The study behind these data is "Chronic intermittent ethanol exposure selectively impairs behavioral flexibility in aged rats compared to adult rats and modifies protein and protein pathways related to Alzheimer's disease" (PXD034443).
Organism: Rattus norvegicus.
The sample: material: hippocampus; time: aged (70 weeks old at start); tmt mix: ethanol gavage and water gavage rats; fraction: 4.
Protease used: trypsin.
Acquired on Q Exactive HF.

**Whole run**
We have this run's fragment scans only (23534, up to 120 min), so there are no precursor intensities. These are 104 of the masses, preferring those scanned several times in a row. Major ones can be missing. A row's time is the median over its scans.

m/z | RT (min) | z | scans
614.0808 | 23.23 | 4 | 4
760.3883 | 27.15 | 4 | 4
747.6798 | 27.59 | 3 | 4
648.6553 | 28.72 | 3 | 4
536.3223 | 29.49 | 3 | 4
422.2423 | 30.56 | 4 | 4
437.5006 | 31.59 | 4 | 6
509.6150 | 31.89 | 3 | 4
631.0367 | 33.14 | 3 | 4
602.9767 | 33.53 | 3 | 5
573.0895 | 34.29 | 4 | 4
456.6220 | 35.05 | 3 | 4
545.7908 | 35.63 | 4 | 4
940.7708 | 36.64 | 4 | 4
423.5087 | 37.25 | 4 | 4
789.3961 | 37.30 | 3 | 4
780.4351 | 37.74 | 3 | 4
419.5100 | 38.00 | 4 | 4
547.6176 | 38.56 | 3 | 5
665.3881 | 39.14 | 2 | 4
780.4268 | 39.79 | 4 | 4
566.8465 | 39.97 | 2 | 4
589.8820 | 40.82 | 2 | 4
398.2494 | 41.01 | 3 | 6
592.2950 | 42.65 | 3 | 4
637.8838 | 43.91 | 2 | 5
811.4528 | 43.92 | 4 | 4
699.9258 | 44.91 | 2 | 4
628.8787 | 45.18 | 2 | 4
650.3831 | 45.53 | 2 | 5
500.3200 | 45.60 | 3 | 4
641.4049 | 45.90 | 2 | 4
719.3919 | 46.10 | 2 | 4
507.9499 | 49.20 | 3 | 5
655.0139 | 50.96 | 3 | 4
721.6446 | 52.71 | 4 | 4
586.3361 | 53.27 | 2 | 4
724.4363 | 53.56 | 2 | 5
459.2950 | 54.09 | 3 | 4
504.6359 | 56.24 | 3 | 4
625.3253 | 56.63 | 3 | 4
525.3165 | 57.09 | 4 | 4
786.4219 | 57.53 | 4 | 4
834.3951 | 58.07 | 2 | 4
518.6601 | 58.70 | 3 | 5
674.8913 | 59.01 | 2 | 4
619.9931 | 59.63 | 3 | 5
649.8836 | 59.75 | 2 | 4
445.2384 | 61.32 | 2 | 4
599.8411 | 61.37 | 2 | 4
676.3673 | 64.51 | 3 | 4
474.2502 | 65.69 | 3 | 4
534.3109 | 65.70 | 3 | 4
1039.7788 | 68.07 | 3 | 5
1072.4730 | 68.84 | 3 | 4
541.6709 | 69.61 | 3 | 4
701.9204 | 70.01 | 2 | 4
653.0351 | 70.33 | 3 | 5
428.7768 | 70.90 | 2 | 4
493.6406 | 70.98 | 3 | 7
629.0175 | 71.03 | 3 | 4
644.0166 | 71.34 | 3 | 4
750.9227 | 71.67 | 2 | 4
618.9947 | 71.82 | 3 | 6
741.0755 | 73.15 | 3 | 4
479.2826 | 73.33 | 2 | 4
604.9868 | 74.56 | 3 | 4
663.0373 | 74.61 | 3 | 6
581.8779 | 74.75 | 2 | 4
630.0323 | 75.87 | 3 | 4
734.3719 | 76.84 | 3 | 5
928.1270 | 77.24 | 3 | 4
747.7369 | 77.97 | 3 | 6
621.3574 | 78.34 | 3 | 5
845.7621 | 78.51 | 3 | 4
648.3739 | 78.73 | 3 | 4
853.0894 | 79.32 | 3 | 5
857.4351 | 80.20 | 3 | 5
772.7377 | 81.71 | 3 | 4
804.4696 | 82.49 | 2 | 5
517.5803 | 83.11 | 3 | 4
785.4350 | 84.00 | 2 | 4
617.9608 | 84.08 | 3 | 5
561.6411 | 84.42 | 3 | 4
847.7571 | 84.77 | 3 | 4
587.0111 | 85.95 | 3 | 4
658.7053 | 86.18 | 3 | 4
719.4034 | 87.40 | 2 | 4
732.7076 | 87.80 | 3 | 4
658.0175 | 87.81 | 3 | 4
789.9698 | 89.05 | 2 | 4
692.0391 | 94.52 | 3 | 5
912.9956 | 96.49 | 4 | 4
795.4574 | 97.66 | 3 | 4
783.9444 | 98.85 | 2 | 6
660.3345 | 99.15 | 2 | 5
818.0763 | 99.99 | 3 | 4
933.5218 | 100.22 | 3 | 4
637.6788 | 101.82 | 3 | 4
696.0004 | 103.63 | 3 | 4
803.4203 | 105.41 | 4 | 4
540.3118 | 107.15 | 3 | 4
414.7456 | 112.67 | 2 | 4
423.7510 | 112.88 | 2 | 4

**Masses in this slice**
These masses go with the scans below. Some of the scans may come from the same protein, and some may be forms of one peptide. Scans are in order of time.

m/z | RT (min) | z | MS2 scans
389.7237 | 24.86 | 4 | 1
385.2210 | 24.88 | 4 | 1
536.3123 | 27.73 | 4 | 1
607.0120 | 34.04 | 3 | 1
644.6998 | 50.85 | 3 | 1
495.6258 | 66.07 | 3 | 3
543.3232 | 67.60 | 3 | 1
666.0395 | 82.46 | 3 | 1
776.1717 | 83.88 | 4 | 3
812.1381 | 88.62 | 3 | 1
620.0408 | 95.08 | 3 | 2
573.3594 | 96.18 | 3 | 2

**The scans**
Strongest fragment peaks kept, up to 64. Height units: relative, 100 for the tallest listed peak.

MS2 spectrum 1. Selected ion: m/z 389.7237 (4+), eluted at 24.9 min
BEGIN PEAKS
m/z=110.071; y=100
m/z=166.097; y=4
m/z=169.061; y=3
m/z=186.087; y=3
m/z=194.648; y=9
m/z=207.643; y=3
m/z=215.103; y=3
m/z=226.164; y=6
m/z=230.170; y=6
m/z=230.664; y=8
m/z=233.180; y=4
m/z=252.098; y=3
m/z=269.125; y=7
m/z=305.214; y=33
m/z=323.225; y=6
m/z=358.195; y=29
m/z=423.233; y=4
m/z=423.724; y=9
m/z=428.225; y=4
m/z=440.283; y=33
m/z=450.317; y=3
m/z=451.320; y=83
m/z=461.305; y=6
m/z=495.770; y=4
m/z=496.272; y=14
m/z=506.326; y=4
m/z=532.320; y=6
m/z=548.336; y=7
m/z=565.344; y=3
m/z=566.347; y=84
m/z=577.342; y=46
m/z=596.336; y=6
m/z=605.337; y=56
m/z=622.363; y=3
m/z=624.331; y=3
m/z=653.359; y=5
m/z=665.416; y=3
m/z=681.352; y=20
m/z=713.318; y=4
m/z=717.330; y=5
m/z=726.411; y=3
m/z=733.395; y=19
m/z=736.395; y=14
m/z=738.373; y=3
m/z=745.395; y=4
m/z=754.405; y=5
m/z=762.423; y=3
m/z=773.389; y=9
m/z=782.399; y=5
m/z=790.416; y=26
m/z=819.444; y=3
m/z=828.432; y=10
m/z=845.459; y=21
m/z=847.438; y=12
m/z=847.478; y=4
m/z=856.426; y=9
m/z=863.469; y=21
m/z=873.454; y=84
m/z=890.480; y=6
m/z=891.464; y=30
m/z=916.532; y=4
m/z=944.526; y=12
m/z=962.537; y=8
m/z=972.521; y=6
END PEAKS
Peptide: (tmtpro)-HYQGTVDK(tmtpro) (99%)
Protein: Syntaxin-binding protein 1 (Stxbp1, P61765)
Fragment ions: 451.320 y1 | 226.164 y1(2+) | 566.347 y2 | 665.416 y3 | 605.337 b2 | 733.395 b3 | 790.416 b4 | 891.464 b5 | 495.770 b6(2+) | 548.336 y2-18 | 358.195 b3-18(2+) | 773.389 b4-17 | 873.454 b5-18 | 972.521 b6-18 | 577.342 a2 | 762.423 a4 | 863.469 a5 | 186.087 internal QG | 215.103 internal VD | 110.071 imm H | 305.214 whole tag

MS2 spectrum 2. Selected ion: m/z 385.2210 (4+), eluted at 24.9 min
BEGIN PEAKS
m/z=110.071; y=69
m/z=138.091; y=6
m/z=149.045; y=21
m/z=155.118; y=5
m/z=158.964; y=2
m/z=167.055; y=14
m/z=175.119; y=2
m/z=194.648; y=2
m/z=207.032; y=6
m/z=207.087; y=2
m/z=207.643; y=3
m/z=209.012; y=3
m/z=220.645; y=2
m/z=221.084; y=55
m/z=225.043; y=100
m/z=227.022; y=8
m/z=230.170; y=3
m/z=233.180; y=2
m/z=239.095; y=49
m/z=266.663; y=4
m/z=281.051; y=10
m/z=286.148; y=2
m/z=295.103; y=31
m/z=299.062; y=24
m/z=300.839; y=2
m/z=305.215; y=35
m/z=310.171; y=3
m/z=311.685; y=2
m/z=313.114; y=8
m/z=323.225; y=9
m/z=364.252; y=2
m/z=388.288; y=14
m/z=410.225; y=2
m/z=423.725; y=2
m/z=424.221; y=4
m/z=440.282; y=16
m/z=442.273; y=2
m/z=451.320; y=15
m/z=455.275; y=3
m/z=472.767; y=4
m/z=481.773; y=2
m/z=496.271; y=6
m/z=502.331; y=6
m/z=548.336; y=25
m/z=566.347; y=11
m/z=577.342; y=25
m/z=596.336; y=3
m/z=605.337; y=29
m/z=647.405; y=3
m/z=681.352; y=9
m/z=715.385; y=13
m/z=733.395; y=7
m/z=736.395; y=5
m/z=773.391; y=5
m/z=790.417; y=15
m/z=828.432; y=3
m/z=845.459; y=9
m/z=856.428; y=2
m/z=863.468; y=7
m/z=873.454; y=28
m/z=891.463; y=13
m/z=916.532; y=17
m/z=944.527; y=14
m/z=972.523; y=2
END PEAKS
Against scan 1, the neutral mass is about 18.01 Da lighter. The peaks in common include that scan's b2, b3, b4, b5 and y1. Moved by the same mass: that scan's y2 to 548.336, y3 to 647.405.
Peptide: (tmtpro)-HYQGTVD(-h2o)K(tmtpro) (65%); (tmtpro)-HYQGT(-h2o)VDK(tmtpro) (20%)
Too few site-determining ions to place the modification firmly.
Protein: Syntaxin-binding protein 1 (Stxbp1, P61765)
Fragment ions for the first candidate: 451.320 y1 | 548.336 y2 | 647.405 y3 | 442.273 b1 | 605.337 b2 | 733.395 b3 | 790.417 b4 | 891.463 b5 | 715.385 b3-18 | 773.391 b4-17 | 873.454 b5-18 | 972.523 b6-18 | 577.342 a2 | 863.468 a5 | 110.071 imm H | 305.215 whole tag

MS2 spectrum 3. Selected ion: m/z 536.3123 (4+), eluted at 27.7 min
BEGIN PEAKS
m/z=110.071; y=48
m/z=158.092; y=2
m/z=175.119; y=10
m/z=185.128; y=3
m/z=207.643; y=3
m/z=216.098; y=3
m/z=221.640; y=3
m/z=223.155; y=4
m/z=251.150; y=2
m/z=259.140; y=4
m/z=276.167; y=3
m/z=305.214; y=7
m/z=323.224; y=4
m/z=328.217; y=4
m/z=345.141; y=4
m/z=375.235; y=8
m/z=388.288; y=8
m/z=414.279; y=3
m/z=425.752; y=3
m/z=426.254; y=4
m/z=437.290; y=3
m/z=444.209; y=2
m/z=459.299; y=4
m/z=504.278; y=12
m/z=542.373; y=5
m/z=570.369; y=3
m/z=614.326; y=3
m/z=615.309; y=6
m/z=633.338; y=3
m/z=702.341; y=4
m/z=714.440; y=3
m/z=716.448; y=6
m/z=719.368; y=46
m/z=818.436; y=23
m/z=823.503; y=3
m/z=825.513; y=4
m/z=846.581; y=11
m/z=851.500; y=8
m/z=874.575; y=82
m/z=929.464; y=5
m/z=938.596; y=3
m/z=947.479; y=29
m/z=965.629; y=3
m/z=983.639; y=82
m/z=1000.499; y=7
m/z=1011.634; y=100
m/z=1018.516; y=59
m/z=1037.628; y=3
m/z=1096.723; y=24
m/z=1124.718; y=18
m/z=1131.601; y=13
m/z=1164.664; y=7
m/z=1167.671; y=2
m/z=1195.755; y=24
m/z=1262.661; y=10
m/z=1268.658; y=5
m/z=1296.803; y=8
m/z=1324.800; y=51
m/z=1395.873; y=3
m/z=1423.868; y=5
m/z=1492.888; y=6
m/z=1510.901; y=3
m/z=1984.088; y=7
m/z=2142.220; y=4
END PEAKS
Peptide: (tmtpro)-HK(tmtpro)HIAEVSQEVTR (99%)
Protein: Syntaxin-binding protein 1 (Stxbp1, P61765)
Fragment ions: 175.119 y1 | 276.167 y2 | 375.235 y3 | 504.278 y4 | 719.368 y6 | 818.436 y7 | 947.479 y8 | 1018.516 y9 | 1131.601 y10 | 1268.658 y11 | 221.640 b1(2+) | 874.575 b2 | 1011.634 b3 | 1124.718 b4 | 1195.755 b5 | 1324.800 b6 | 1423.868 b7 | 1510.901 b8 | 158.092 y1-17 | 259.140 y2-17 | 614.326 y5-18 | 615.309 y5-17 | 702.341 y6-17 | 929.464 y8-18 | 1000.499 y9-18 | 1492.888 b8-18 | 414.279 a1 | 846.581 a2 | 983.639 a3 | 1096.723 a4 | 1296.803 a6 | 1395.873 a7 | 2142.220 parent | 185.128 internal IA | 216.098 internal SQ | 223.155 internal HI-28 | 251.150 internal HI | 345.141 internal SQE | 444.209 internal EVSQ | 542.373 internal K(tmtpro)H-28 | 570.369 internal K(tmtpro)H | 110.071 imm H | 305.214 whole tag

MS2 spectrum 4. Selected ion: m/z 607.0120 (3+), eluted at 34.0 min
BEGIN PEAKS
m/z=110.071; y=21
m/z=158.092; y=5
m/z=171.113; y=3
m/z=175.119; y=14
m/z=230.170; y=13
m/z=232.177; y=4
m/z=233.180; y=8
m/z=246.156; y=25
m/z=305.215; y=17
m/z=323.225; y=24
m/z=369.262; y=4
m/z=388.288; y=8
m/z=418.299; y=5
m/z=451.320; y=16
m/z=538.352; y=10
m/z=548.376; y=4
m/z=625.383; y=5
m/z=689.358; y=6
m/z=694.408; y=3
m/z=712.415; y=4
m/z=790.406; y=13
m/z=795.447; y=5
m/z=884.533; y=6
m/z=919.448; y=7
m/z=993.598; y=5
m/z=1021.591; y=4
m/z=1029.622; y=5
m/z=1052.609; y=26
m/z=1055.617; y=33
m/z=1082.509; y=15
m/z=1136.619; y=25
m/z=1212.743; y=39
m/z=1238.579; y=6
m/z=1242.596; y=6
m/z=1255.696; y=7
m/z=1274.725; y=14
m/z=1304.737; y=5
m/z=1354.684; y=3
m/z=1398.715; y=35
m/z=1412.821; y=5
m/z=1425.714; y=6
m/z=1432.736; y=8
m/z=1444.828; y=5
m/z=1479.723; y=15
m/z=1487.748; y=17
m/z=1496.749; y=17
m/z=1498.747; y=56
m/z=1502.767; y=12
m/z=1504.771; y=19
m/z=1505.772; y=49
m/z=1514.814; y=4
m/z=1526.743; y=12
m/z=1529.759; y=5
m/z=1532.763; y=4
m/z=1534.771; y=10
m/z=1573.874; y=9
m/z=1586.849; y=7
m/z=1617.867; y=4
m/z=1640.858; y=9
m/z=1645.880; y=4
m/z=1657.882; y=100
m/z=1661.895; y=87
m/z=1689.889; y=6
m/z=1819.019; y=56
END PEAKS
Peptide: (tmtpro)-K(tmtpro)YETSGIGEAR (90%)
Protein: Syntaxin-binding protein 1 (Stxbp1, P61765)
Fragment ions: 175.119 y1 | 246.156 y2 | 689.358 y7 | 790.406 y8 | 919.448 y9 | 1082.509 y10 | 369.262 b1(2+) | 1029.622 b3 | 1274.725 b6 | 694.408 b7(2+) | 1444.828 b8 | 1573.874 b9 | 158.092 y1-17 | 1819.019 parent | 305.215 whole tag

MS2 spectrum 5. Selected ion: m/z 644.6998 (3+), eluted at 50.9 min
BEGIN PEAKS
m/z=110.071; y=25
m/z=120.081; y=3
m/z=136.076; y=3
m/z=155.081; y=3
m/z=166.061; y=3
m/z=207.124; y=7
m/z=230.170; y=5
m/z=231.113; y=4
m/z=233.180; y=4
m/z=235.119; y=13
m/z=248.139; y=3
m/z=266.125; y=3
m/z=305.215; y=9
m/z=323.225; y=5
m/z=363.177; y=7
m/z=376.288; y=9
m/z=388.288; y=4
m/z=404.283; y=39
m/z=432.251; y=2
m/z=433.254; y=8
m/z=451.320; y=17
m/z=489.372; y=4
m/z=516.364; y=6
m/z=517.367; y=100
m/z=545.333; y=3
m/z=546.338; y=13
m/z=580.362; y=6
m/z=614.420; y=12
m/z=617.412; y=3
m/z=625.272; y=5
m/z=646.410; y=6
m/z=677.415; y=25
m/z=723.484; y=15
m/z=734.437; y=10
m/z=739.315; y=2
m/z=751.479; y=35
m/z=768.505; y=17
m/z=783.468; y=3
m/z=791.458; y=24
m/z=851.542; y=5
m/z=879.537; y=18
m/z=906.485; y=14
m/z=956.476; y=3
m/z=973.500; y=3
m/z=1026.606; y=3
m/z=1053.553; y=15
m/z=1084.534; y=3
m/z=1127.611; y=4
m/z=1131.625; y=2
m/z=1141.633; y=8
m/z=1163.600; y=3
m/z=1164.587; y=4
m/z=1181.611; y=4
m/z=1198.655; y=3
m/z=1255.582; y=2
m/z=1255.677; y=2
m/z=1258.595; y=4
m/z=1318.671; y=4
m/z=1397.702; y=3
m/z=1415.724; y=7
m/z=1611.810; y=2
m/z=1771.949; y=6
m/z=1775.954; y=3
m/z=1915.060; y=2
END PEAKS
Peptide: (tmtpro)-VIPHQFDGGPEK(tmtpro) (99%)
Protein: Ecotropic viral integration site 5 (Evi5, A0A8I5ZM01)
Fragment ions: 451.320 y1 | 580.362 y2 | 677.415 y3 | 734.437 y4 | 791.458 y5 | 906.485 y6 | 1053.553 y7 | 1181.611 y8 | 1318.671 y9 | 1415.724 y10 | 404.283 b1 | 517.367 b2 | 614.420 b3 | 751.479 b4 | 879.537 b5 | 1026.606 b6 | 1141.633 b7 | 1198.655 b8 | 1255.677 b9 | 1163.600 y8-18 | 1164.587 y8-17 | 1397.702 y10-18 | 376.288 a1 | 489.372 a2 | 723.484 a4 | 851.542 a5 | 155.081 internal GP | 207.124 internal PH-28 | 235.119 internal PH | 266.125 internal HQ | 363.177 internal PHQ | 625.272 internal PHQFD | 110.071 imm H | 120.081 imm F | 305.215 whole tag

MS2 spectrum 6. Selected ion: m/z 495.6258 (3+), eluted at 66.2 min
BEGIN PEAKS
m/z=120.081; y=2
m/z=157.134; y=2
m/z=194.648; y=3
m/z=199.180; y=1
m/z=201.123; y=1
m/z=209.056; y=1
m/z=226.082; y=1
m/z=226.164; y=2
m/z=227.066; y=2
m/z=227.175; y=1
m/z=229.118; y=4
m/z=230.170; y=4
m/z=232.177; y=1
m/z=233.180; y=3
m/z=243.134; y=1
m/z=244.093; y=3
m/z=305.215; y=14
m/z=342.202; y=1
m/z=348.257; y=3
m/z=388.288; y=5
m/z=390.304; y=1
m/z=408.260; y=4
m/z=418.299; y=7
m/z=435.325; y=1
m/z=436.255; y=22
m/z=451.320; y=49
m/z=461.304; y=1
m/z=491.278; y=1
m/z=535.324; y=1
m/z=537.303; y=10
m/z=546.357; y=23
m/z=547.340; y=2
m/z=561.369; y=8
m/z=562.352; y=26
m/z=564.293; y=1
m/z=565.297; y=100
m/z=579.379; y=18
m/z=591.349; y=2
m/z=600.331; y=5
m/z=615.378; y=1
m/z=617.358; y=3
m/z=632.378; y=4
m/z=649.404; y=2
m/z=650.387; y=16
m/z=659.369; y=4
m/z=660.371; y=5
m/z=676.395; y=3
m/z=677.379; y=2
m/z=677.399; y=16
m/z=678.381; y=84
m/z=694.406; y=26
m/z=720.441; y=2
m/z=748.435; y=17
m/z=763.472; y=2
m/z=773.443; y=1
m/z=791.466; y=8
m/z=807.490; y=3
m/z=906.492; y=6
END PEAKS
Peptide: (tmtpro)-MELLDQK(tmtpro) (99%)
Protein: PRKCA-binding protein (Pick1, Q9EP80)
Fragment ions: 451.320 y1 | 226.164 y1(2+) | 579.379 y2 | 694.406 y3 | 807.490 y4 | 436.255 b1 | 565.297 b2 | 678.381 b3 | 791.466 b4 | 906.492 b5 | 561.369 y2-18 | 562.352 y2-17 | 676.395 y3-18 | 677.379 y3-17 | 660.371 b3-18 | 408.260 a1 | 537.303 a2 | 650.387 a3 | 763.472 a4 | 199.180 internal LL-28 | 201.123 internal LD-28 | 227.175 internal LL | 229.118 internal LD | 243.134 internal EL | 244.093 internal DQ | 342.202 internal LLD | 305.215 whole tag

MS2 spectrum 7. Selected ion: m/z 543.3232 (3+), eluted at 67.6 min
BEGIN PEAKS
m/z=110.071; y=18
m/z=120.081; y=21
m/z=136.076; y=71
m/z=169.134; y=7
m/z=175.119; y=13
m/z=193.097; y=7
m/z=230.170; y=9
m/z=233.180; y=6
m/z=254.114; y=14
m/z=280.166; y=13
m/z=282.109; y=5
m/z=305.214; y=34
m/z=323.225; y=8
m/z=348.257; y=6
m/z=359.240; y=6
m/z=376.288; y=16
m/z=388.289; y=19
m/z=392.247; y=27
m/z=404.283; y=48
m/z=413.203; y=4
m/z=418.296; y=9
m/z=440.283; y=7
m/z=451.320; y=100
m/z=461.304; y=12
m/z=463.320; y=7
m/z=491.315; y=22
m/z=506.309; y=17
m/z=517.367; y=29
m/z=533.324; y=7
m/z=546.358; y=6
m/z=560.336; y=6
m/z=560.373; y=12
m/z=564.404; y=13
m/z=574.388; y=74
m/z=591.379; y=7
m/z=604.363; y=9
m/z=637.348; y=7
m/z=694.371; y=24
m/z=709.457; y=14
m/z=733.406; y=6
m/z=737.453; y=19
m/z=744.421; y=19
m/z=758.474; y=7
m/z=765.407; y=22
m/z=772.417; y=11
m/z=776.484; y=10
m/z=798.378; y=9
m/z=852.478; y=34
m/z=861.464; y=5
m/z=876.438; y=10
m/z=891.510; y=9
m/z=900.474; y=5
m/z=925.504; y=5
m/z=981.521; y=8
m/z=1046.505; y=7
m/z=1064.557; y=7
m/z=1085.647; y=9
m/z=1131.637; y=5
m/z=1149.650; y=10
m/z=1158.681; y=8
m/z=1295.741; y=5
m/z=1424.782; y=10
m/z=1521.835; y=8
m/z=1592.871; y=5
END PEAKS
Peptide: (tmtpro)-VLGYDET(-h2o)IK(tmtpro) (85%)
Protein: Paralemmin A kinase anchor protein (Pakap, A0A8I6A5A3)
Fragment ions: 451.320 y1 | 564.404 y2 | 776.484 y4 | 891.510 y5 | 404.283 b1 | 517.367 b2 | 574.388 b3 | 737.453 b4 | 852.478 b5 | 981.521 b6 | 1064.557 b7 | 758.474 y4-18 | 376.288 a1 | 709.457 a4 | 136.076 imm Y | 305.214 whole tag

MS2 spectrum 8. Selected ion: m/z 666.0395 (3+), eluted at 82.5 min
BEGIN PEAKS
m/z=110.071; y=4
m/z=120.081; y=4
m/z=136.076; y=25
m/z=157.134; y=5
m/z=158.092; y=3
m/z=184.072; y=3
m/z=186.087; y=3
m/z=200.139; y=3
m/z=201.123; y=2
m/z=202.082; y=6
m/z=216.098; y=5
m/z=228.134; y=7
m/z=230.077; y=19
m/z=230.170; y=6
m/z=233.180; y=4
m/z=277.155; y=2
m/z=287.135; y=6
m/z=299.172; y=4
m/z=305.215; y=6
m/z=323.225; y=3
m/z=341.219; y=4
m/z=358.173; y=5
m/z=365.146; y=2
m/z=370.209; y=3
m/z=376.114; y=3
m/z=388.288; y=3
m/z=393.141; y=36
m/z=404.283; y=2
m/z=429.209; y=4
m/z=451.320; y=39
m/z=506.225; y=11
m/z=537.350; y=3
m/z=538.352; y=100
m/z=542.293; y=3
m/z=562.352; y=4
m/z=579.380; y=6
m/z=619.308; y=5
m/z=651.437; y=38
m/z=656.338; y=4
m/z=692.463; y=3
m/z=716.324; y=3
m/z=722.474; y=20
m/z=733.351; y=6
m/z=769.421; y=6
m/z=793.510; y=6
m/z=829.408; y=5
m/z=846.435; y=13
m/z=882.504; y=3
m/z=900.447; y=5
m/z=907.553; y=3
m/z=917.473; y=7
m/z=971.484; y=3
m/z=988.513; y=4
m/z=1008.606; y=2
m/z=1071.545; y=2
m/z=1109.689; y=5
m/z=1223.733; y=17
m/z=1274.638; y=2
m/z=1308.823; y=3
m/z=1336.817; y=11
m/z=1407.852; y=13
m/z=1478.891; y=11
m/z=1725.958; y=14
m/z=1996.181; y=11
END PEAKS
Peptide: NDYLLNLAATNAAISK(tmtpro) (99%)
Protein: SLIT-ROBO Rho GTPase activating protein 3 (Srgap3, A0A8I6GHT9)
Fragment ions: 451.320 y1 | 538.352 y2 | 651.437 y3 | 722.474 y4 | 793.510 y5 | 907.553 y6 | 1008.606 y7 | 230.077 b2 | 393.141 b3 | 506.225 b4 | 619.308 b5 | 733.351 b6 | 846.435 b7 | 917.473 b8 | 988.513 b9 | 1274.638 b12 | 376.114 b3-17 | 716.324 b6-17 | 829.408 b7-17 | 900.447 b8-17 | 971.484 b9-17 | 1071.545 b10-18 | 202.082 a2 | 365.146 a3 | 158.092 internal NA-28 | 186.087 internal NA | 200.139 internal LN-28 | 201.123 internal IS | 216.098 internal TN | 228.134 internal LN | 277.155 internal YL | 287.135 internal ATN | 299.172 internal NLA | 341.219 internal LLN | 358.173 internal AATN | 370.209 internal NLAA | 136.076 imm Y | 305.215 whole tag

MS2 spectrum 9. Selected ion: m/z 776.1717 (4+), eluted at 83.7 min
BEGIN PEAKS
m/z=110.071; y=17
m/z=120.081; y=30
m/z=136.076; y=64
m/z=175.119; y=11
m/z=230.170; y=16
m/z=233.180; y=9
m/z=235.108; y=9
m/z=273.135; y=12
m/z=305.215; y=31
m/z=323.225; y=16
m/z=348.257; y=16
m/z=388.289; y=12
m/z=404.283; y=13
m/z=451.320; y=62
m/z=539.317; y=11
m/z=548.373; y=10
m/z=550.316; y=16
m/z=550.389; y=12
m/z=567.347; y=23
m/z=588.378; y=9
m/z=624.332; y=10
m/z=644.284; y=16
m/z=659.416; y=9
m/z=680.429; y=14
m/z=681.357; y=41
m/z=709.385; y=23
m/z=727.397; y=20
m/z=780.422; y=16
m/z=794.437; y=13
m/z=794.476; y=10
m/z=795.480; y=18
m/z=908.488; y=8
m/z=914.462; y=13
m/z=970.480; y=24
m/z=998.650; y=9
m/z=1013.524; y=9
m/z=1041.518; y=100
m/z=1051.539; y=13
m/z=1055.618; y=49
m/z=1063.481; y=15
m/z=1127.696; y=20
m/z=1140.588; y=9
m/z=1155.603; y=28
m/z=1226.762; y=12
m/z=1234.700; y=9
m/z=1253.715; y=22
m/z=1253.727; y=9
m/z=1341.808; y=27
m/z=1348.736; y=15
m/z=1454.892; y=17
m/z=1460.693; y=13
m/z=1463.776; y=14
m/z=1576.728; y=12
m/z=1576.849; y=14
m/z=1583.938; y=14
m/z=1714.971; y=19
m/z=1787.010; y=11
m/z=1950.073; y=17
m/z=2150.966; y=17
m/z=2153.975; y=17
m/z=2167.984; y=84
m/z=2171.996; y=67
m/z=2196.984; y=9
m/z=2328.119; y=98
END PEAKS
Peptide: (tmtpro)-SFSTADGAIYAMEINVEK(tmtpro)DK(tmtpro) (90%)
Protein: Paralemmin A kinase anchor protein (Pakap, A0A8I6A5A3)
Fragment ions: 451.320 y1 | 998.650 y3 | 1127.696 y4 | 1226.762 y5 | 539.317 b2 | 727.397 b4 | 970.480 b7 | 1041.518 b8 | 709.385 b4-18 | 780.422 b5-18 | 1013.524 a8 | 120.081 imm F | 136.076 imm Y | 305.215 whole tag

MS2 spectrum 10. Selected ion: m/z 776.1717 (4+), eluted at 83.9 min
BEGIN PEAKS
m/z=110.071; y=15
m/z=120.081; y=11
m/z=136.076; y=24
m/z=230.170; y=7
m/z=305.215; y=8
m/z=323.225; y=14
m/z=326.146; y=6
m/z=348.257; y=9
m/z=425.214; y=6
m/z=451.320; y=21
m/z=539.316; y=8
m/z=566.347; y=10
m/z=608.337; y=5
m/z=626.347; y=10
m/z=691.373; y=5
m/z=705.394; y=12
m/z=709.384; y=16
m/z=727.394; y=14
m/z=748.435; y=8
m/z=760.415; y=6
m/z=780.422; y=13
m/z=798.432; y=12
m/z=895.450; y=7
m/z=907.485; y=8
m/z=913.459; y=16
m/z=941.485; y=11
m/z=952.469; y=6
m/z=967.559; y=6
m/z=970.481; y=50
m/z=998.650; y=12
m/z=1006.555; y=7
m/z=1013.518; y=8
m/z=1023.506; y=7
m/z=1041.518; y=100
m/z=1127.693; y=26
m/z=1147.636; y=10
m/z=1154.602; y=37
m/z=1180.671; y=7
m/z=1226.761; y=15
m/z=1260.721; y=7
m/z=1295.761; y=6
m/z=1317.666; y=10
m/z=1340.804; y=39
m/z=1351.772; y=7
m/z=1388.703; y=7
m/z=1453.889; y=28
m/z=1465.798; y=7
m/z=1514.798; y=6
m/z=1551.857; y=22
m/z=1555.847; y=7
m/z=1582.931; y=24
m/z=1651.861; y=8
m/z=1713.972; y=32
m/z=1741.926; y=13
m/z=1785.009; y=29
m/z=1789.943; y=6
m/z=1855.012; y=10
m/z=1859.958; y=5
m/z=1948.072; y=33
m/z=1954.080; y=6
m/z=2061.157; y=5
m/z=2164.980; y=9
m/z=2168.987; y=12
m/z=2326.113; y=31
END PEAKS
Same precursor as scan 9 and at about the same time. The peaks in common include that scan's b2, b4, b7, b8, y1, y3, y4 and y5.
Peptide: (tmtpro)-SFSTADGAIYAMEINVEK(tmtpro)DK(tmtpro) (99%)
Protein: Paralemmin A kinase anchor protein (Pakap, A0A8I6A5A3)
Fragment ions: 451.320 y1 | 566.347 y2 | 998.650 y3 | 1127.693 y4 | 1226.761 y5 | 1340.804 y6 | 1453.889 y7 | 1582.931 y8 | 1713.972 y9 | 1785.009 y10 | 1948.072 y11 | 2061.157 y12 | 539.316 b2 | 626.347 b3 | 727.394 b4 | 798.432 b5 | 913.459 b6 | 970.481 b7 | 1041.518 b8 | 1154.602 b9 | 1317.666 b10 | 1388.703 b11 | 608.337 b3-18 | 709.384 b4-18 | 780.422 b5-18 | 895.450 b6-18 | 952.469 b7-18 | 1023.506 b8-18 | 1013.518 a8 | 120.081 imm F | 136.076 imm Y | 305.215 whole tag

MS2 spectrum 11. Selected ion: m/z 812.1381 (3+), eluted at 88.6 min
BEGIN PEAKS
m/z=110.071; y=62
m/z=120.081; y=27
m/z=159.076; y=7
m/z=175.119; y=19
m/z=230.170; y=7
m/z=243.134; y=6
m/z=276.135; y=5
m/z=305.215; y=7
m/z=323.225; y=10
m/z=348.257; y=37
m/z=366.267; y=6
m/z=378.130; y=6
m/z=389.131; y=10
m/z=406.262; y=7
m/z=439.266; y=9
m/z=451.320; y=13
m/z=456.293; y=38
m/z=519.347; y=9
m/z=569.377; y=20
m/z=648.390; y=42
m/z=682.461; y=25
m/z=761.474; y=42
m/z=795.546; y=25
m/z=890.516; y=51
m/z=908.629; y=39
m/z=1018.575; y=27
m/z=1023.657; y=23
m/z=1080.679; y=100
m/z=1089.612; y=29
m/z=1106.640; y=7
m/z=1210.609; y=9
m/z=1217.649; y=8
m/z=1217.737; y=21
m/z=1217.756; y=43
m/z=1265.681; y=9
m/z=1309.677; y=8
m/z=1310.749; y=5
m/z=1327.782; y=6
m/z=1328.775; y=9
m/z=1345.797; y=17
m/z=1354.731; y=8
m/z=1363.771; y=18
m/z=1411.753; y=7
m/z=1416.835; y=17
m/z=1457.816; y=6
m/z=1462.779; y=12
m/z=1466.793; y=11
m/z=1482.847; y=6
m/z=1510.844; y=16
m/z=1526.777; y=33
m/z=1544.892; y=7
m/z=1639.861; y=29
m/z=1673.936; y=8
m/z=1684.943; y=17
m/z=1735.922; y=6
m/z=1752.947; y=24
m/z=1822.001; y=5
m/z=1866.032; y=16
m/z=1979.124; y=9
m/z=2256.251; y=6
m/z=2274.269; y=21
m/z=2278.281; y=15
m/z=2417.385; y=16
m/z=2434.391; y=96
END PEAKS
Peptide: (tmtpro)-TLELEQAQHGDLLLLPALR (99%)
Protein: Hexosyltransferase (B3galt6, D3ZQC1)
Fragment ions: 175.119 y1 | 456.293 y4 | 569.377 y5 | 682.461 y6 | 795.546 y7 | 908.629 y8 | 1023.657 y9 | 1080.679 y10 | 1217.737 y11 | 1345.797 y12 | 1416.835 y13 | 1544.892 y14 | 1673.936 y15 | 406.262 b1 | 519.347 b2 | 648.390 b3 | 761.474 b4 | 890.516 b5 | 1018.575 b6 | 1089.612 b7 | 1354.731 b9 | 1411.753 b10 | 1526.777 b11 | 1639.861 b12 | 1752.947 b13 | 1866.032 b14 | 1979.124 b15 | 439.266 y4-17 | 1327.782 y12-18 | 1328.775 y12-17 | 1735.922 b13-17 | 2434.391 parent | 243.134 internal LE | 110.071 imm H | 305.215 whole tag

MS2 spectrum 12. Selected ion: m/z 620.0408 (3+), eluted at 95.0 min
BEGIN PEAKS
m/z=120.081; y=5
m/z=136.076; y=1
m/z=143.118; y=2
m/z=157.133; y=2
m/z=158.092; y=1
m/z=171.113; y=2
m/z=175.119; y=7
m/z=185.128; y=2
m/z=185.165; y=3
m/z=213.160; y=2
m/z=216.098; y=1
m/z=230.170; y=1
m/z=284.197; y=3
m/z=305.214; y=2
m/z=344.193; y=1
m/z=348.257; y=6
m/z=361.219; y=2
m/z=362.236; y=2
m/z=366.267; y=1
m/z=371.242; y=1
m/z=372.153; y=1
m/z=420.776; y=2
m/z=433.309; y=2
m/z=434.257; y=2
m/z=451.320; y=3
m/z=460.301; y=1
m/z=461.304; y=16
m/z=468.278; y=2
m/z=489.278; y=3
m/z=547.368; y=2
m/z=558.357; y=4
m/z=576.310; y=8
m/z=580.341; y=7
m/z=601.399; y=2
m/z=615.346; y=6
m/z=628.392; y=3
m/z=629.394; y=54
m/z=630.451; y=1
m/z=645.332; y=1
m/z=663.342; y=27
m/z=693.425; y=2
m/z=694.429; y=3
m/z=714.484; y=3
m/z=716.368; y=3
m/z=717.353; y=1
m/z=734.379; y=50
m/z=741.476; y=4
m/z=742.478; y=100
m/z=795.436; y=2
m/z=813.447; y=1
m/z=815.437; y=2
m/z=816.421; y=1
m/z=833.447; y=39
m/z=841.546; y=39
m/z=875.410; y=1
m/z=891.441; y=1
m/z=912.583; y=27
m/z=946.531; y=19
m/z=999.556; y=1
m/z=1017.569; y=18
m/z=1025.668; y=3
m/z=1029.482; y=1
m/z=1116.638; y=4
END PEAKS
Peptide: (tmtpro)-GVPALVALVASSQSVR (99%)
Protein: RCG36779 (rCG_36779, A6JSG8)
Fragment ions: 175.119 y1 | 361.219 y3 | 489.278 y4 | 576.310 y5 | 663.342 y6 | 734.379 y7 | 833.447 y8 | 946.531 y9 | 1017.569 y10 | 1116.638 y11 | 434.257 y13(3+) | 362.236 b1 | 461.304 b2 | 558.357 b3 | 629.394 b4 | 742.478 b5 | 841.546 b6 | 912.583 b7 | 1025.668 b8 | 158.092 y1-17 | 344.193 y3-17 | 645.332 y6-18 | 716.368 y7-18 | 717.353 y7-17 | 815.437 y8-18 | 816.421 y8-17 | 999.556 y10-18 | 433.309 a2 | 601.399 a4 | 714.484 a5 | 143.118 internal VA-28 | 157.133 internal AL-28 | 171.113 internal VA | 185.128 internal AL | 185.165 internal LV-28 | 213.160 internal LV | 216.098 internal SQ | 284.197 internal ALV | 305.214 whole tag

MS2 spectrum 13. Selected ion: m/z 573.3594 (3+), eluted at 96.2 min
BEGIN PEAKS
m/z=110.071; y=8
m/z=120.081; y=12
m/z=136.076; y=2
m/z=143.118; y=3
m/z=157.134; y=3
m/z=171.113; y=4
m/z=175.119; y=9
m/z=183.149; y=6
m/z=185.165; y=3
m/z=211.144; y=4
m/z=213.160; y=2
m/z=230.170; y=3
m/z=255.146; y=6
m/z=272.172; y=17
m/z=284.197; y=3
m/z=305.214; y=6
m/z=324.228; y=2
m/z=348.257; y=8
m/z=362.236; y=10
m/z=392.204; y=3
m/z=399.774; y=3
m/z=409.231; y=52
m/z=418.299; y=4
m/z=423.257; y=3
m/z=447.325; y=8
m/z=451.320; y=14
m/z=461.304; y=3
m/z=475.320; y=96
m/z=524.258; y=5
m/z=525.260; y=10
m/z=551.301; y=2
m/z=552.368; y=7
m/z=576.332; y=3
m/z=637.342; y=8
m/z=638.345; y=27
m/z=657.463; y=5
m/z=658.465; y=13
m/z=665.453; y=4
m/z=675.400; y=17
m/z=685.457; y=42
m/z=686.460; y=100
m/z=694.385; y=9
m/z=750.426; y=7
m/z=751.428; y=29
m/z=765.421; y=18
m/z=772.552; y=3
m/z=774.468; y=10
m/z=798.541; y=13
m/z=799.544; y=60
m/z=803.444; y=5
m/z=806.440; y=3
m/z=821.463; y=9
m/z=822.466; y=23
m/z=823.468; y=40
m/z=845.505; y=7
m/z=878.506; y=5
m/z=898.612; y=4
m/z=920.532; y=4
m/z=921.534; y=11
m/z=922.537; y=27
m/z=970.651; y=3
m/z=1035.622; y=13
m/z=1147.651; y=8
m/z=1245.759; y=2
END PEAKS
Peptide: (tmtpro)-GLPLLVALLDHPR (99%)
Protein: RCG36779 (rCG_36779, A6JSG8)
Fragment ions: 175.119 y1 | 272.172 y2 | 409.231 y3 | 524.258 y4 | 637.342 y5 | 750.426 y6 | 821.463 y7 | 920.532 y8 | 362.236 b1 | 475.320 b2 | 685.457 b4 | 798.541 b5 | 255.146 y2-17 | 392.204 y3-17 | 447.325 a2 | 657.463 a4 | 284.197 internal LVA | 324.228 internal LPL | 110.071 imm H | 305.214 whole tag

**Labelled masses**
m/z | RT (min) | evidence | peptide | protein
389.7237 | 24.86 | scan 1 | (tmtpro)-HYQGTVDK(tmtpro) | Stxbp1
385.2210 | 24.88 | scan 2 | (tmtpro)-HYQGTVD(-h2o)K(tmtpro) (site uncertain) | Stxbp1
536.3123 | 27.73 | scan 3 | (tmtpro)-HK(tmtpro)HIAEVSQEVTR | Stxbp1
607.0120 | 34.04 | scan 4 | (tmtpro)-K(tmtpro)YETSGIGEAR | Stxbp1
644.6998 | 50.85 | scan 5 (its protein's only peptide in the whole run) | (tmtpro)-VIPHQFDGGPEK(tmtpro) | Evi5 (rests on one peptide)
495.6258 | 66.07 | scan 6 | (tmtpro)-MELLDQK(tmtpro) | Pick1
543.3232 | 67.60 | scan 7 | (tmtpro)-VLGYDET(-h2o)IK(tmtpro) | Pakap
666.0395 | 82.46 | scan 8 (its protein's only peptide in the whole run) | NDYLLNLAATNAAISK(tmtpro) | Srgap3 (rests on one peptide)
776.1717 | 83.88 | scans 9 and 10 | (tmtpro)-SFSTADGAIYAMEINVEK(tmtpro)DK(tmtpro) | Pakap
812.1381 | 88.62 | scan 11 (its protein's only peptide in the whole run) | (tmtpro)-TLELEQAQHGDLLLLPALR | B3galt6 (rests on one peptide)
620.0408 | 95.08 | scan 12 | (tmtpro)-GVPALVALVASSQSVR | RCG36779 (A6JSG8)
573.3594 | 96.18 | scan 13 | (tmtpro)-GLPLLVALLDHPR | RCG36779 (A6JSG8)

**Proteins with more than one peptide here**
- Scans 1, 2, 3 and 4: 3 peptides of Syntaxin-binding protein 1 (Stxbp1, P61765). These scans cover residues 265-275, 293-305 and 357-364 of its 594 residues.
- Scans 7, 9 and 10: 2 peptides of Paralemmin A kinase anchor protein (Pakap, A0A8I6A5A3). These scans cover residues 127-146 and 296-304 of its 1299 residues.
- Scans 12 and 13: 2 peptides of RCG36779 (rCG_36779, A6JSG8). These scans cover residues 402-414 and 803-818 of its 962 residues.